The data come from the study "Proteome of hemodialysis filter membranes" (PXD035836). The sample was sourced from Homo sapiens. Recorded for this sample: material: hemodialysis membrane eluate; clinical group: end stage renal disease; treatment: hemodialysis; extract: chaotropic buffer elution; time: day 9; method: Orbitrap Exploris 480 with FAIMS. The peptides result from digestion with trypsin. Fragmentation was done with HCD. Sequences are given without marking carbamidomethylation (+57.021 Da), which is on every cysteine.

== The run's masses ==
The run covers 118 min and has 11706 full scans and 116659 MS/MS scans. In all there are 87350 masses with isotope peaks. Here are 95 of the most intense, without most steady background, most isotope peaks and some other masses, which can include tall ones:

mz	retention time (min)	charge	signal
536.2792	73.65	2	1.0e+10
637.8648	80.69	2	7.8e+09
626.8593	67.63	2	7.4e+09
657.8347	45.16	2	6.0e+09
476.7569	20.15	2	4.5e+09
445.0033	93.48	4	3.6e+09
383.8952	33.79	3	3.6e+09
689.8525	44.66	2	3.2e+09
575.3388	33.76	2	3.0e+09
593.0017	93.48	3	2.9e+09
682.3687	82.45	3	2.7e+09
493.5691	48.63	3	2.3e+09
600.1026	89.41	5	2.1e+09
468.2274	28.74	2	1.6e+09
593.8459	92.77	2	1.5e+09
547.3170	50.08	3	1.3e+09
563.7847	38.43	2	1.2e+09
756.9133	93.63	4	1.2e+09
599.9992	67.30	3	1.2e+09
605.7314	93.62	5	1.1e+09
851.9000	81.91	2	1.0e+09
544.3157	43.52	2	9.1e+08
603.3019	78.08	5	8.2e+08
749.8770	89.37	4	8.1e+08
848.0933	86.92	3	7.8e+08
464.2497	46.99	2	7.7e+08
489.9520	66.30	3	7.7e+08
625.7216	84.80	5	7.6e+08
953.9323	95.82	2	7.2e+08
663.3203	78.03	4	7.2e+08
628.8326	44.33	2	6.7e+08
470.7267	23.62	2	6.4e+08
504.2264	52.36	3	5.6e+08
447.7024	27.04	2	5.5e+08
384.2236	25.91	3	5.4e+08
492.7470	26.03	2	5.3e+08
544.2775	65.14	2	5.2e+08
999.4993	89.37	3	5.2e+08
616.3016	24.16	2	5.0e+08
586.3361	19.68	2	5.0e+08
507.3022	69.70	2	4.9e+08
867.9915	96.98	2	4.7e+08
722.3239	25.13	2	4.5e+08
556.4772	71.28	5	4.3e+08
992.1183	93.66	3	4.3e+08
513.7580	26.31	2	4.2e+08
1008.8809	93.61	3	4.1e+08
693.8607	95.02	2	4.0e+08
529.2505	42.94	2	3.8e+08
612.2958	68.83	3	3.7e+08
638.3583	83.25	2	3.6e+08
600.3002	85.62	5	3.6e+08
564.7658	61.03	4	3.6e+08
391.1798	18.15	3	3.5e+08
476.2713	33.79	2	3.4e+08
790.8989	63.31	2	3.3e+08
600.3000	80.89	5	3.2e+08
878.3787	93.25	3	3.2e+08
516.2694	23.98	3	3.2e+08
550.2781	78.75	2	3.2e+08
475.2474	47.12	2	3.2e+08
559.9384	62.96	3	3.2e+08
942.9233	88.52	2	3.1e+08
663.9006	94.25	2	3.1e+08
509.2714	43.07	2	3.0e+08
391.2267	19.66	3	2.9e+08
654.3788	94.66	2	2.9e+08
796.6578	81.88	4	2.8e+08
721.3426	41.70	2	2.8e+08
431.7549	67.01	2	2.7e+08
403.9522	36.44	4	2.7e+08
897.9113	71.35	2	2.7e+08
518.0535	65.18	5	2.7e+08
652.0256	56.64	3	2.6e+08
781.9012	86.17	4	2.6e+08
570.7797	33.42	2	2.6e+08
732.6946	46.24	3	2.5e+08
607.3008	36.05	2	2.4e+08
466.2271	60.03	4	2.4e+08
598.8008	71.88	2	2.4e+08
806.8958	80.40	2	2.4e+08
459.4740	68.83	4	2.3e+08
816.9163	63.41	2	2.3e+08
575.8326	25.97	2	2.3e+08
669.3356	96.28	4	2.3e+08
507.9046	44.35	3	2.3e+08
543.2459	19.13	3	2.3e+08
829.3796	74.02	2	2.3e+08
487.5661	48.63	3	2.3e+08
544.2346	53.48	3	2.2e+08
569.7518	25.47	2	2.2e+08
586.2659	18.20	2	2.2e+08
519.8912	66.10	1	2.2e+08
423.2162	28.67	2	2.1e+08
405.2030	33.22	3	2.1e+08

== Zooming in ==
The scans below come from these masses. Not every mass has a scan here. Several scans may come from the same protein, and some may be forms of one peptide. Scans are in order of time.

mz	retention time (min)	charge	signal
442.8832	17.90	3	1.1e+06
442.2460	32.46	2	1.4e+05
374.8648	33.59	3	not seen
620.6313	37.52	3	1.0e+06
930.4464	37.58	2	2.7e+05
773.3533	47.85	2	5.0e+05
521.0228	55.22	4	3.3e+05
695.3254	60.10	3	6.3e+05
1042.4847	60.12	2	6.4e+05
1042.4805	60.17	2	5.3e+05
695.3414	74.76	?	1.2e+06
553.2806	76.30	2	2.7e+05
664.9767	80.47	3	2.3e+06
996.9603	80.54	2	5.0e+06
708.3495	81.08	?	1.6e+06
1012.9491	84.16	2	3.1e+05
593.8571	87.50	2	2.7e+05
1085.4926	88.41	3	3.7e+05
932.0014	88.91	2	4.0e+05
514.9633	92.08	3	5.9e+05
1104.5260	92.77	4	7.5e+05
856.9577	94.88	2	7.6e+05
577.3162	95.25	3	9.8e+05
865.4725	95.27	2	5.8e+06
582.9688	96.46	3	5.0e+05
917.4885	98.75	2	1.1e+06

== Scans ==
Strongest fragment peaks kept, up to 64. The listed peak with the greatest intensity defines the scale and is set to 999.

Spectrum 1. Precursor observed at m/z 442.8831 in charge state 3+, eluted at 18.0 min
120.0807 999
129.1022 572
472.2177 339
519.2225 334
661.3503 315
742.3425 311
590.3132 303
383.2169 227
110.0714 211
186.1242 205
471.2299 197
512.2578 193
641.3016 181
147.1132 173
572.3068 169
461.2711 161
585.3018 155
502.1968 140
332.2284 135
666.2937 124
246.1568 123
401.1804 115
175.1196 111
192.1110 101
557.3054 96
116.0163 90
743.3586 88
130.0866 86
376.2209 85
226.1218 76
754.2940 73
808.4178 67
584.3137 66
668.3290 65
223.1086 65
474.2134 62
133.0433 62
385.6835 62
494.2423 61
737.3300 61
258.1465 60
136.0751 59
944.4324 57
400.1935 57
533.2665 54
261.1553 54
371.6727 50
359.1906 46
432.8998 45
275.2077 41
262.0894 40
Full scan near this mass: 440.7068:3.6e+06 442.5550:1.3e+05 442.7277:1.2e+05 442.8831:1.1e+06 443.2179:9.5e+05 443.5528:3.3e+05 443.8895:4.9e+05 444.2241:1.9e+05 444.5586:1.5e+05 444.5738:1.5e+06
Fragment annotation: 175.1196 = y1, 246.1568 = y2, 383.2169 = y3, 192.1110 = y3²⁺, 512.2578 = y4, 641.3016 = y5, 742.3425 = y6, 371.6727 = y6²⁺, 401.1804 = b3, 472.2177 = b4, 585.3018 = b5, 944.4324 = b8, 494.2423 = y4-H2O, 668.3290 = b6-H2O, 557.3054 = a5, 110.0714 = Imm-H
Match: RDQ(+0.98)ALTEEHAR
Confidence in the match: 95%

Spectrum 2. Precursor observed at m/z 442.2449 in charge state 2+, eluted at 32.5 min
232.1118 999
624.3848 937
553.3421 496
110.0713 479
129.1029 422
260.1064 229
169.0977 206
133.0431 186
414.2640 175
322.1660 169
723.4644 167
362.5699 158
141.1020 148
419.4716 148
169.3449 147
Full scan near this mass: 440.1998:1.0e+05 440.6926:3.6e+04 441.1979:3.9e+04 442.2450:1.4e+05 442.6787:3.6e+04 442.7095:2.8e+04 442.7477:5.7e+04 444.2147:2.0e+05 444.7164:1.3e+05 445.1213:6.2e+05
Fragment annotation: 553.3421 = y5, 624.3848 = y6, 723.4644 = y7, 260.1064 = b2, 133.0431 = a1, 232.1118 = a2, 141.1020 = internal AP-CO, 169.0977 = internal AP
Match: CVAPPALR
Confidence in the match: 75%

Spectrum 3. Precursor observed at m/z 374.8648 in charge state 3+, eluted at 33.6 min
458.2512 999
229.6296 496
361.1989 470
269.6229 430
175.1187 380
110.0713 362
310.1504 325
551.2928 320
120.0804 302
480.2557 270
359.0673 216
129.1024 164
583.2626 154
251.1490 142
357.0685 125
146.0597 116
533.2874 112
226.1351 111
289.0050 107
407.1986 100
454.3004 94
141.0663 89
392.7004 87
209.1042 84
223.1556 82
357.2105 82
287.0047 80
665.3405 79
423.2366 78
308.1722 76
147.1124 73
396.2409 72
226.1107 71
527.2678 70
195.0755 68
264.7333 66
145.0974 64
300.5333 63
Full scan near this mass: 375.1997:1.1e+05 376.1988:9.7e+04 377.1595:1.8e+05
Fragment annotation: 175.1187 = y1, 361.1989 = y2, 458.2512 = y3, 229.6296 = y3²⁺, 310.1504 = b3, 423.2366 = b4, 480.2557 = b5, 551.2928 = b6, 665.3405 = b7, 533.2874 = b6-H2O, 145.0974 = a2, 209.1042 = internal AH, 223.1556 = internal HL-CO, 251.1490 = internal HL, 308.1722 = internal HLG, 110.0713 = Imm-H
Match: TAHLGANPWR
Confidence in the match: 99%

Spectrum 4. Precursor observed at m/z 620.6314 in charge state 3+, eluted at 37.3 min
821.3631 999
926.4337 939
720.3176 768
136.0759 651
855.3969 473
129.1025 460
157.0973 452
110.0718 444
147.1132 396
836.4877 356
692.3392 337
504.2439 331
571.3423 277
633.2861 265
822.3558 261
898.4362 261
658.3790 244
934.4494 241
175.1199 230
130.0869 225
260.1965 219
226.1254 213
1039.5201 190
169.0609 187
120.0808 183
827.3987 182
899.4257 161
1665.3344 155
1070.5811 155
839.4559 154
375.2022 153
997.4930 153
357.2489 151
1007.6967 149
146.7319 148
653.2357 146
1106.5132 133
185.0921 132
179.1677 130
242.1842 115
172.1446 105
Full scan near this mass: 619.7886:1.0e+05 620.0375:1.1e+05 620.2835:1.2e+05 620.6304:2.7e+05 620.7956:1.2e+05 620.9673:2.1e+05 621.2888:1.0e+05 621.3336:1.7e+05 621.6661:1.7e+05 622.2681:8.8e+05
Fragment annotation: 175.1199 = y1, 375.2022 = y3, 504.2439 = y4, 633.2861 = y5, 720.3176 = y6, 821.3631 = y7, 934.4494 = y8, 692.3392 = b6, 855.3969 = b7, 926.4337 = b8, 1039.5201 = b9, 120.0808 = b2-NH3²⁺, 136.0759 = Imm-Y
Match: VRYEGSYALTSEEAER
Confidence in the match: 99%

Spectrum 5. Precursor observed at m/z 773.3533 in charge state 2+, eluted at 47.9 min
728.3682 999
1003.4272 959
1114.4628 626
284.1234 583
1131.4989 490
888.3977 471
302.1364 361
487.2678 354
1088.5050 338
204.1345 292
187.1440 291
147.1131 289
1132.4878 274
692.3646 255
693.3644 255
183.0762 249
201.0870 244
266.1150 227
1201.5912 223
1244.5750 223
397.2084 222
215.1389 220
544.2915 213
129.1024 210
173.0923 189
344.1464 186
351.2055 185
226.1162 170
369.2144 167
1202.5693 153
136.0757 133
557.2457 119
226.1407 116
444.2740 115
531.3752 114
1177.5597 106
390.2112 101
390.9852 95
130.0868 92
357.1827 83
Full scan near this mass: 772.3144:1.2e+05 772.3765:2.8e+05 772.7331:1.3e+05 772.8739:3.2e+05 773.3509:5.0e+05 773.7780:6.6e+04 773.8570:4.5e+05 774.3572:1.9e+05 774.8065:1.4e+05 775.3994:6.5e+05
Fragment annotation: 147.1131 = y1, 204.1345 = y2, 390.2112 = y3, 487.2678 = y4, 544.2915 = y5, 728.3682 = y7, 888.3977 = y8, 1003.4272 = y9, 1131.4989 = y10, 1244.5750 = y11, 201.0870 = b2, 302.1364 = b3, 129.1024 = y1-H2O, 130.0868 = y1-NH3, 1114.4628 = y10-NH3, 557.2457 = y10-H2O²⁺, 183.0762 = b2-H2O, 284.1234 = b3-H2O, 397.2084 = b4-H2O, 173.0923 = a2, 187.1440 = internal TL-CO, 215.1389 = internal TL
Match: EATLQDCPSGPWGK
Confidence in the match: 99%

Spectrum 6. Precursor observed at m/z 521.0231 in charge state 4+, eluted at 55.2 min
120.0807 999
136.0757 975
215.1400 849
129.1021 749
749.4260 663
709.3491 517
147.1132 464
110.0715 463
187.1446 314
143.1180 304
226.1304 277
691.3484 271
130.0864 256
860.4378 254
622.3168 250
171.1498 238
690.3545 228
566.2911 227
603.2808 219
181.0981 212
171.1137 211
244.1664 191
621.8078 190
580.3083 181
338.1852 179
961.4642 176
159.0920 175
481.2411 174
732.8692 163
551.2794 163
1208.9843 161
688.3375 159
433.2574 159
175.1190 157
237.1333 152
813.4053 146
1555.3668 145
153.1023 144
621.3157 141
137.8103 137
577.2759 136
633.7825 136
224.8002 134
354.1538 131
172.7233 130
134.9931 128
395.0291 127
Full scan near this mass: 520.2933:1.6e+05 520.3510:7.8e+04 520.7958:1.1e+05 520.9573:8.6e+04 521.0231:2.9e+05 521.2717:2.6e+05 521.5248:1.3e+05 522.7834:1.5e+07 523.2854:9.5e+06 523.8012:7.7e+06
Fragment annotation: 147.1132 = y1, 551.2794 = y4, 688.3375 = y5, 961.4642 = y8, 481.2411 = y8²⁺, 566.2911 = y10²⁺, 237.1333 = b2, 338.1852 = b3, 580.3083 = b5, 709.3491 = b6, 129.1021 = y1-H2O, 130.0864 = y1-NH3, 621.3157 = y11-H2O²⁺, 621.8078 = y11-NH3²⁺, 433.2574 = b4-H2O, 691.3484 = b6-H2O, 110.0715 = Imm-H, 120.0807 = Imm-F
Match: VHTIEEIQGLTTAHEQFK
Confidence in the match: 99%

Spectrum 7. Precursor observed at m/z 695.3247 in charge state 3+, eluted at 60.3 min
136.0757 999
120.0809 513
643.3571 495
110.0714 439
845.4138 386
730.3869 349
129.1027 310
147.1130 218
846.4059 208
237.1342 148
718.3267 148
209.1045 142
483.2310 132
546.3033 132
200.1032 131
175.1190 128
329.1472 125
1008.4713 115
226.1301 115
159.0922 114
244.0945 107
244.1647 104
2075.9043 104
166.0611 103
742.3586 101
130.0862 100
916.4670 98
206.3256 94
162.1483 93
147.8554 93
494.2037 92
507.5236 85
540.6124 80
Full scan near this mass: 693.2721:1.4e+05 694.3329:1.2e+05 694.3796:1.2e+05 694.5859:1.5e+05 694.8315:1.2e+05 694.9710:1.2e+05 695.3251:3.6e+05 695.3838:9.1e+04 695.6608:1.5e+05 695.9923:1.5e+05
Fragment annotation: 175.1190 = y1, 546.3033 = y5, 643.3571 = y6, 730.3869 = y7, 845.4138 = y8, 1008.4713 = y9, 200.1032 = b2, 329.1472 = b3, 244.0945 = internal NE, 136.0757 = Imm-Y
Match: AQELNELDYYDSPSVNAR
Confidence in the match: 90%

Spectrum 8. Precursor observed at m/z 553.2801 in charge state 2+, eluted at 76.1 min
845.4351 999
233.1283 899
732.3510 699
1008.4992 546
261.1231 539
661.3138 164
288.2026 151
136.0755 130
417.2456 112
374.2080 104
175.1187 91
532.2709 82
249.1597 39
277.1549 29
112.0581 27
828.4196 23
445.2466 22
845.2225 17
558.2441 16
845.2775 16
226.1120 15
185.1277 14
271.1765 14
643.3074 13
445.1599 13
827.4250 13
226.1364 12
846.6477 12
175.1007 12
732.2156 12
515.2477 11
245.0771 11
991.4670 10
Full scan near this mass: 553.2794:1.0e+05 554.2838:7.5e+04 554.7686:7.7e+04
Fragment annotation: 175.1187 = y1, 288.2026 = y2, 417.2456 = y3, 532.2709 = y4, 661.3138 = y5, 732.3510 = y6, 845.4351 = y7, 1008.4992 = y8, 261.1231 = b2, 374.2080 = b3, 445.2466 = b4, 271.1765 = y2-NH3, 515.2477 = y4-NH3, 643.3074 = y5-H2O, 827.4250 = y7-H2O, 991.4670 = y8-NH3, 233.1283 = a2, 185.1277 = internal LA, 245.0771 = internal ED, 249.1597 = internal YL-CO, 277.1549 = internal YL, 136.0755 = Imm-Y
Match: PYLAEDELR
Confidence in the match: 99%

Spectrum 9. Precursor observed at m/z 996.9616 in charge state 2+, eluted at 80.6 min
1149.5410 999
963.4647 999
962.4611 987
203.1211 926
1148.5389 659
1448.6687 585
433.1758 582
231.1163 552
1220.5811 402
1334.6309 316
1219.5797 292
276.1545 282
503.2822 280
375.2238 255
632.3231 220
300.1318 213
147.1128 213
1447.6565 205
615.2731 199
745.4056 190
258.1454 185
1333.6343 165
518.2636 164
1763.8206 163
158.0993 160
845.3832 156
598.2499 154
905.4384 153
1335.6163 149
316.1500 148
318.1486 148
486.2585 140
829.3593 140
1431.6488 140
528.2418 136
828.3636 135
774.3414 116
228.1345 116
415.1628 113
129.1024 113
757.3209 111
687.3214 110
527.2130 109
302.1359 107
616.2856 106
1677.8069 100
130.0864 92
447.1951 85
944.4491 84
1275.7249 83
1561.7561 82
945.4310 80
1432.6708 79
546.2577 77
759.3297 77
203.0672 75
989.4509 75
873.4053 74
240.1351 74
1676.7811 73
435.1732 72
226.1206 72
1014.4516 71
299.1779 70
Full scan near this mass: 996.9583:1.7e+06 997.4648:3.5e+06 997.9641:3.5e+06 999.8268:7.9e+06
Fragment annotation: 147.1128 = y1, 276.1545 = y2, 375.2238 = y3, 503.2822 = y4, 632.3231 = y5, 745.4056 = y6, 905.4384 = y7, 962.4611 = y8, 1148.5389 = y9, 1219.5797 = y10, 1333.6343 = y11, 1447.6565 = y12, 231.1163 = b2, 318.1486 = b3, 433.1758 = b4, 546.2577 = b5, 774.3414 = b7, 845.3832 = b8, 129.1024 = y1-H2O, 130.0864 = y1-NH3, 258.1454 = y2-H2O, 486.2585 = y4-NH3, 944.4491 = y8-H2O, 945.4310 = y8-NH3, 415.1628 = b4-H2O, 757.3209 = b7-NH3, 828.3636 = b8-NH3, 203.1211 = a2, 518.2636 = a5, 203.0672 = internal SD, 228.1345 = internal IN, 300.1318 = internal NNA, 302.1359 = internal VSD, 316.1500 = internal SDI, 829.3593 = b8-NH3 isotope, 963.4647 = y8 isotope, 1220.5811 = y10 isotope
Match: MVSDINNAWGCLEQVEK
Confidence in the match: 99%

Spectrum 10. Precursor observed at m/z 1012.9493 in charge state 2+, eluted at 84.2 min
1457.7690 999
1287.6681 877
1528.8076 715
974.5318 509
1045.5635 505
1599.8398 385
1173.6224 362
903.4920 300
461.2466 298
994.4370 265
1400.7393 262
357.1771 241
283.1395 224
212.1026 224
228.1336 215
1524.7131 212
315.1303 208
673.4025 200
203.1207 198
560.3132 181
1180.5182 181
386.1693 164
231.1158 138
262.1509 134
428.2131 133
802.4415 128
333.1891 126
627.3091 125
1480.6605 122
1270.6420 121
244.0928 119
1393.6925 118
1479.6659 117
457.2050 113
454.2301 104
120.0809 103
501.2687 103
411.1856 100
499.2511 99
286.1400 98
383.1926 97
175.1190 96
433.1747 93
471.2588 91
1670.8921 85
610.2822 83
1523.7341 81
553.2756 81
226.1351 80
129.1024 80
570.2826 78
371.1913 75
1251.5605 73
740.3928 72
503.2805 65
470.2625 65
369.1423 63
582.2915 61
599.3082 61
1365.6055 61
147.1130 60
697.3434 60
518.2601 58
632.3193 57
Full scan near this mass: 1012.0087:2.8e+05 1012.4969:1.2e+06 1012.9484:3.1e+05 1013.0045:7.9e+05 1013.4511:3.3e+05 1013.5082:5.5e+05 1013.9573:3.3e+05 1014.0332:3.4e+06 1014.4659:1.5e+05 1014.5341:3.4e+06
Fragment annotation: no ion series assigned
Match: no peptide assigned

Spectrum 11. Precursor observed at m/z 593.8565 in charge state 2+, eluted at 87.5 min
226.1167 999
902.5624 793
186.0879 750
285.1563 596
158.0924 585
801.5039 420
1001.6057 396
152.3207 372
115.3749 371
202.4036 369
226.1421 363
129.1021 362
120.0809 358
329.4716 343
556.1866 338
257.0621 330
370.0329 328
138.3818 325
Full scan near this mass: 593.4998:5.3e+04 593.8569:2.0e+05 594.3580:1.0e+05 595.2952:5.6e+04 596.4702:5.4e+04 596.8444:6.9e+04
Fragment annotation: 801.5039 = y7, 902.5624 = y8, 1001.6057 = y9, 186.0879 = b2, 285.1563 = b3, 129.1021 = y1-H2O, 158.0924 = a2
Match: NAVTVLTLLDK
Confidence in the match: 75%

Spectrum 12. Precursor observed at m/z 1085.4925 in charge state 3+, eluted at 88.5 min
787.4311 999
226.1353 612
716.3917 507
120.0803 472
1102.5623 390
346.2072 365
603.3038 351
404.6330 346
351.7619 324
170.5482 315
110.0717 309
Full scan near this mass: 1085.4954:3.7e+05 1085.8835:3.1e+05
Fragment annotation: 346.2072 = y3, 603.3038 = y5, 716.3917 = y6, 787.4311 = y7, 1102.5623 = y10
Match: GSNSGM(+15.99)DSNIDLTIVEDEEEESVALEQAQK with an M+1 precursor
Confidence in the match: 55%

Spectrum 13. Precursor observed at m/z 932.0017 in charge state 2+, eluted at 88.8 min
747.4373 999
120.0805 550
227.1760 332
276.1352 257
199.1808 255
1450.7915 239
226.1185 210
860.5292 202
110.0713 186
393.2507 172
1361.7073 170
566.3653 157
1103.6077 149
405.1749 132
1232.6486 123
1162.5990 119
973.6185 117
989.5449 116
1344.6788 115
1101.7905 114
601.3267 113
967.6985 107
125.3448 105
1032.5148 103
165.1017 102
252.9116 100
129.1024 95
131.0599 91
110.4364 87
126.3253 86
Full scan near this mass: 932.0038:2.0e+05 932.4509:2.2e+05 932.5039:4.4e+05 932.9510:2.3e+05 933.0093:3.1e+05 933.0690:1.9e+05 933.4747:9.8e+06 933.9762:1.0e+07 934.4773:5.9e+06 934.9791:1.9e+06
Fragment annotation: 393.2507 = y3, 747.4373 = y7, 860.5292 = y8, 1103.6077 = y10, 1232.6486 = y11, 1361.7073 = y12, 227.1760 = b2, 129.1024 = y1-H2O, 1344.6788 = y12-NH3, 199.1808 = a2, 276.1352 = internal FQ, 405.1749 = internal FQE, 120.0805 = Imm-F
Match: LIFQEENEIPASVFVK
Confidence in the match: 90%

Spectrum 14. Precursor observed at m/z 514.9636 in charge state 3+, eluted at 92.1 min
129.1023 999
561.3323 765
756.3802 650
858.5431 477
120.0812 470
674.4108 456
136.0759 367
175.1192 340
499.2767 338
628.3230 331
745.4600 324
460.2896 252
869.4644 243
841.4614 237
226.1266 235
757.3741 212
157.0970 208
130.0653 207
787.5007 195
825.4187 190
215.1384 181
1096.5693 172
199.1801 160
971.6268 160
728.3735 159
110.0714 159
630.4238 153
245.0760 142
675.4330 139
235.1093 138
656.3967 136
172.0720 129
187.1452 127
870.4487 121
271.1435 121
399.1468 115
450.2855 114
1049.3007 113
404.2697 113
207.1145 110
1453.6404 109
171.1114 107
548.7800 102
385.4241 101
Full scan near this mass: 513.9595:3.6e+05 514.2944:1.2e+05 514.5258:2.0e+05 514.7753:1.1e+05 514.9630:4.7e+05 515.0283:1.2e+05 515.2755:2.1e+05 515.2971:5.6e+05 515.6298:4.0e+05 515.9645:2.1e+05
Fragment annotation: 175.1192 = y1, 460.2896 = y4, 561.3323 = y5, 674.4108 = y6, 787.5007 = y7, 499.2767 = b4, 628.3230 = b5, 756.3802 = b6, 869.4644 = b7, 656.3967 = y6-H2O
Match: RVGWEQLLTTIAR
Confidence in the match: 99%

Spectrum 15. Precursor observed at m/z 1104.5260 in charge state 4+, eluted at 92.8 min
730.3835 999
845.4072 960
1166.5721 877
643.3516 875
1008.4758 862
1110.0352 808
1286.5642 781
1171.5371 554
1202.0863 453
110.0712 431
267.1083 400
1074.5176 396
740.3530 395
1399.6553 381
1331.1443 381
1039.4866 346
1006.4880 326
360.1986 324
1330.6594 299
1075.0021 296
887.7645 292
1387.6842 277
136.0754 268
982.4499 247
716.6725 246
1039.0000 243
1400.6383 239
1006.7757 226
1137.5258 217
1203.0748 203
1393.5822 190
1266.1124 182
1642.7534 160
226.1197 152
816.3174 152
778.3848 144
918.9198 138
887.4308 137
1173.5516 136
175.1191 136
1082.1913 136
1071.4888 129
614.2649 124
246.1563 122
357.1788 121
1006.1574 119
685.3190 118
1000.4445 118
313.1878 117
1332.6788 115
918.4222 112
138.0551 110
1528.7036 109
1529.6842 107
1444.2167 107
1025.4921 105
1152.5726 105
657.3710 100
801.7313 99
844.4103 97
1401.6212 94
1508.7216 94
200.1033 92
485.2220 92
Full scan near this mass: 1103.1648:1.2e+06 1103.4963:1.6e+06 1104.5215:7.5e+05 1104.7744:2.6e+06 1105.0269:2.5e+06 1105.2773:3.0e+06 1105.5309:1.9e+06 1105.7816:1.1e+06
Relative to scan 7, this peptide measures about 2331.12 Da heavier. Shared peaks include scan 7's y1, y6, y7, y8 and y9.
Fragment annotation: 175.1191 = y1, 246.1563 = y2, 360.1986 = y3, 643.3516 = y6, 730.3835 = y7, 845.4072 = y8, 1008.4758 = y9, 1171.5371 = y10, 1286.5642 = y11, 1399.6553 = y12, 1528.7036 = y13, 1642.7534 = y14, 267.1083 = b2, 485.2220 = b4, 614.2649 = b5, 816.3174 = b7, 1000.4445 = b9, 1071.4888 = b10, 918.4222 = b16²⁺, 982.4499 = b17²⁺, 1039.0000 = b18²⁺, 1074.5176 = b19²⁺, 716.6725 = b19³⁺, 1110.0352 = b20²⁺, 740.3530 = b20³⁺, 1166.5721 = b21²⁺, 1202.0863 = b22²⁺, 801.7313 = b22³⁺, 1266.1124 = b23²⁺, 844.4103 = b23³⁺, 1330.6594 = b24²⁺, 887.4308 = b24³⁺, 1444.2167 = b26²⁺, 1508.7216 = b27²⁺, 1006.1574 = b27³⁺, 1082.1913 = b29³⁺, 357.1788 = y7-NH3²⁺, 200.1033 = internal AQ, 313.1878 = internal QIA, 110.0712 = Imm-H, 136.0754 = Imm-Y, 887.7645 = b24³⁺ isotope, 918.9198 = b16²⁺ isotope, 1006.4880 = b27³⁺ isotope
Match: HEAFESDLAAHQDRVEQIAAIAQELNELDYYDSPSVNAR
Confidence in the match: 99%

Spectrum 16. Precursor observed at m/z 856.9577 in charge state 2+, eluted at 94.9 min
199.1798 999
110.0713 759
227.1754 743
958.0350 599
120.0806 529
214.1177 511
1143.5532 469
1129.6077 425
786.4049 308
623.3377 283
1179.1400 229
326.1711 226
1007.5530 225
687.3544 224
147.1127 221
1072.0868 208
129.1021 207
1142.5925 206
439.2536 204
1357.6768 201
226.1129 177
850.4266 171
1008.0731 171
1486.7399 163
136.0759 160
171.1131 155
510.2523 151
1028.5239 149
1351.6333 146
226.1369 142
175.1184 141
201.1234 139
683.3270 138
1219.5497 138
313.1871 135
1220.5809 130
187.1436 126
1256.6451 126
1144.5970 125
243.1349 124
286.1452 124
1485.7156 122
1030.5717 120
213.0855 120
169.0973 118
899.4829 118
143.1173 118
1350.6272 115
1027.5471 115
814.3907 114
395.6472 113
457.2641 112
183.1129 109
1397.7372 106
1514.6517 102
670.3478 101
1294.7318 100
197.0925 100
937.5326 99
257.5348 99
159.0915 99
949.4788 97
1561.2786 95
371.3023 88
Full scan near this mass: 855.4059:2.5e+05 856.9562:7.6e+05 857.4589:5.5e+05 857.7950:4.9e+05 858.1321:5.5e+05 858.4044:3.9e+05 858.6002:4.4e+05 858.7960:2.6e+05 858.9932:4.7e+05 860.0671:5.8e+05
Fragment annotation: 147.1127 = y1, 510.2523 = y4, 623.3377 = y5, 786.4049 = y6, 899.4829 = y7, 1028.5239 = y8, 1143.5532 = y9, 1256.6451 = y10, 1357.6768 = y11, 1486.7399 = y12, 227.1754 = b2, 457.2641 = b4, 129.1021 = y1-H2O, 201.1234 = y2-NH3, 670.3478 = y11-H2O²⁺, 439.2536 = b4-H2O, 199.1798 = a2, 136.0759 = Imm-Y
Match: LLETIDQ(+0.98)LYLEYAK
Confidence in the match: 98%

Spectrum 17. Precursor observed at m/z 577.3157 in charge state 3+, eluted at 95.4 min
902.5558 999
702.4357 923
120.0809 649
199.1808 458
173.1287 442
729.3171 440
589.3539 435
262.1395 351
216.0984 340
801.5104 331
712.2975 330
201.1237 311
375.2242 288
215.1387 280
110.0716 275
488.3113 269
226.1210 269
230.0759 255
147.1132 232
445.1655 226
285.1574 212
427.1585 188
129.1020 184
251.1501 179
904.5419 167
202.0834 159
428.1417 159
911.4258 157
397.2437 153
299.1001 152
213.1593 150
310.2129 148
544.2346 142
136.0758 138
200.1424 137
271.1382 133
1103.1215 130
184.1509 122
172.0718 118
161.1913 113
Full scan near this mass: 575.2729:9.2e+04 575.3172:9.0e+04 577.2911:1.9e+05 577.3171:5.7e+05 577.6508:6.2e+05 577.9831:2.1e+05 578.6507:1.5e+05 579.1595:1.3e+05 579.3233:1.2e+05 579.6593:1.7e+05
Fragment annotation: 147.1132 = y1, 262.1395 = y2, 375.2242 = y3, 488.3113 = y4, 589.3539 = y5, 702.4357 = y6, 801.5104 = y7, 902.5558 = y8, 230.0759 = b2, 445.1655 = b4, 544.2346 = b5, 729.3171 = b7, 129.1020 = y1-H2O, 299.1001 = b3-H2O, 427.1585 = b4-H2O, 428.1417 = b4-NH3, 712.2975 = b7-NH3, 911.4258 = b9-H2O, 202.0834 = a2, 173.1287 = internal VT-CO, 201.1237 = internal VT, 213.1593 = internal VL, 215.1387 = internal LT, 216.0984 = internal SQ, 285.1574 = internal VNA
Match: DNSQVNAVTVLTLLDK
Confidence in the match: 99%

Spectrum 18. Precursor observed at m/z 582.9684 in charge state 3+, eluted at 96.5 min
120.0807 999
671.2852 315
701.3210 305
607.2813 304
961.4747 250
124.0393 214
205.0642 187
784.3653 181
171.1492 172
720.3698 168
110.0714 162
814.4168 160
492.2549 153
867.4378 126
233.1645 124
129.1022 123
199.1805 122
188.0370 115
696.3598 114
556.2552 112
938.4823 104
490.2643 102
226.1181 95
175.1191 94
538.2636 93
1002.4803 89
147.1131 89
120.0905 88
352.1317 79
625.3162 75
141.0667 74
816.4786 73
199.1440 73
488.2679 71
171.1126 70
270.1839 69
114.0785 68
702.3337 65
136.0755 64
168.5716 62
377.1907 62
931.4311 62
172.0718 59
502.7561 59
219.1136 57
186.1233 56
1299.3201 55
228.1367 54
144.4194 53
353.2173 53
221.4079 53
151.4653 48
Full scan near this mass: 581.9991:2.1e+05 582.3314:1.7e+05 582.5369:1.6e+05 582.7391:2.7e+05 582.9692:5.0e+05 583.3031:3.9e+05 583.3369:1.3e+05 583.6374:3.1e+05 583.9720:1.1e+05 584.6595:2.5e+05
Fragment annotation: 175.1191 = y1, 556.2552 = y4, 671.2852 = y5, 784.3653 = y6, 931.4311 = y7, 1002.4803 = y8, 171.1126 = b2, 270.1839 = b3, 492.2549 = y4-CH4SO, 607.2813 = y5-CH4SO, 720.3698 = y6-CH4SO, 867.4378 = y7-CH4SO, 120.0807 = Imm-F
Match: LGVVTFQAFIDFM(+15.99)SR
Confidence in the match: 99%

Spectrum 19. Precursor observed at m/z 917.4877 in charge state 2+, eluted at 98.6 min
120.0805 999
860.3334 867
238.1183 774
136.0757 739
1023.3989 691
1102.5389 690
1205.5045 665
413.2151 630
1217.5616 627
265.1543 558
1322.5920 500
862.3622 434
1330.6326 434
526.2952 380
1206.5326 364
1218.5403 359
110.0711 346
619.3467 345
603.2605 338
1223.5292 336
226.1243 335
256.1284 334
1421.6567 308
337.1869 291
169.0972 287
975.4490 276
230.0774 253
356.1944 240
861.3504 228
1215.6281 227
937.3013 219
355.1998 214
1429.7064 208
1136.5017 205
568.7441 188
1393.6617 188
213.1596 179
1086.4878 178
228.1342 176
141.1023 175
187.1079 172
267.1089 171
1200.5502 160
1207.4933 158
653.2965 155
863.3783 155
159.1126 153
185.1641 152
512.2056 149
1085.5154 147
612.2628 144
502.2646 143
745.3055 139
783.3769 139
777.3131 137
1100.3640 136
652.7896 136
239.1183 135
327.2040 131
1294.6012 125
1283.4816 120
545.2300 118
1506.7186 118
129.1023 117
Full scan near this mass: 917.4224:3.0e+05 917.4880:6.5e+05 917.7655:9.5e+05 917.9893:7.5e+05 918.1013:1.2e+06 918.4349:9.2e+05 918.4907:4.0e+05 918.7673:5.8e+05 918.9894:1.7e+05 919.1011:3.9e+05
Fragment annotation: 265.1543 = y2, 619.3467 = y6, 213.1596 = b2, 1102.5389 = b9, 1215.6281 = b10, 1085.5154 = b9-NH3, 185.1641 = a2, 120.0805 = Imm-F
Match: VLIFQEENEIPASVFV
Confidence in the match: 80%

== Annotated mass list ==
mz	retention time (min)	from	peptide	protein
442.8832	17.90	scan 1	RDQ(+0.98)ALTEEHAR	ACTN1
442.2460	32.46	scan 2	CVAPPALR (uncertain)	GP1BB, if the peptide is right
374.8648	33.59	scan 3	TAHLGANPWR	GP1BB
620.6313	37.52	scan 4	VRYEGSYALTSEEAER	CAVIN2
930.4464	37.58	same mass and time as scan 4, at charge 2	VRYEGSYALTSEEAER	CAVIN2
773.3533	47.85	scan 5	EATLQDCPSGPWGK	CD5L
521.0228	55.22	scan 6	VHTIEEIQGLTTAHEQFK	ACTN1
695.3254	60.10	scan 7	AQELNELDYYDSPSVNAR	ACTN1
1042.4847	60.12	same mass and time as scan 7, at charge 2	AQELNELDYYDSPSVNAR	ACTN1
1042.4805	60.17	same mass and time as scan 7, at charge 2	AQELNELDYYDSPSVNAR	ACTN1
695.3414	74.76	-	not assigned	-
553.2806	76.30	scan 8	PYLAEDELR	GP1BB
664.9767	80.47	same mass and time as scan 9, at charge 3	MVSDINNAWGCLEQVEK	ACTN1
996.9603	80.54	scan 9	MVSDINNAWGCLEQVEK	ACTN1
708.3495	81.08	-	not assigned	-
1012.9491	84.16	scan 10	not assigned	-
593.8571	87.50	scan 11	NAVTVLTLLDK (uncertain)	CAVIN2, if the peptide is right
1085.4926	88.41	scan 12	GSNSGM(+15.99)DSNIDLTIVEDEEEESVALEQAQK with an M+1 precursor (uncertain)	CAVIN2, if the peptide is right
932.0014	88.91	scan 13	LIFQEENEIPASVFVK	CAVIN2
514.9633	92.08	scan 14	RVGWEQLLTTIAR	ACTN1 (or a close relative)
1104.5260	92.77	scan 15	HEAFESDLAAHQDRVEQIAAIAQELNELDYYDSPSVNAR	ACTN1
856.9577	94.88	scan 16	LLETIDQ(+0.98)LYLEYAK	ACTN1
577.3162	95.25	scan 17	DNSQVNAVTVLTLLDK	CAVIN2
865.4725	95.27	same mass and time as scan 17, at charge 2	DNSQVNAVTVLTLLDK	CAVIN2
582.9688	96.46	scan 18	LGVVTFQAFIDFM(+15.99)SR	ACTN1
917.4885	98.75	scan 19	VLIFQEENEIPASVFV (uncertain)	CAVIN2, if the peptide is right

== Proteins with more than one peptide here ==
- Scans 1, 6, 7, 9, 14, 15, 16 and 18: 8 peptides of Alpha-actinin-1 (ACTN1, P12814). These scans cover residues 360-376, 437-475, 503-516, 538-555, 614-624, 714-726 and 804-818 of its 892 residues. 1 of the peptides could also come from a close relative.
- Scans 3 and 8: 2 peptides of Platelet glycoprotein Ib beta chain (GP1BB, P13224). These scans cover residues 83-92 and 130-138 of its 206 residues. Scan 2 may belong here too.
- Scans 4, 13 and 17: 3 peptides of Caveolae-associated protein 2 (CAVIN2, O95810). These scans cover residues 49-64, 158-173 and 393-408 of its 425 residues. Scans 11, 12 and 19 may belong here too.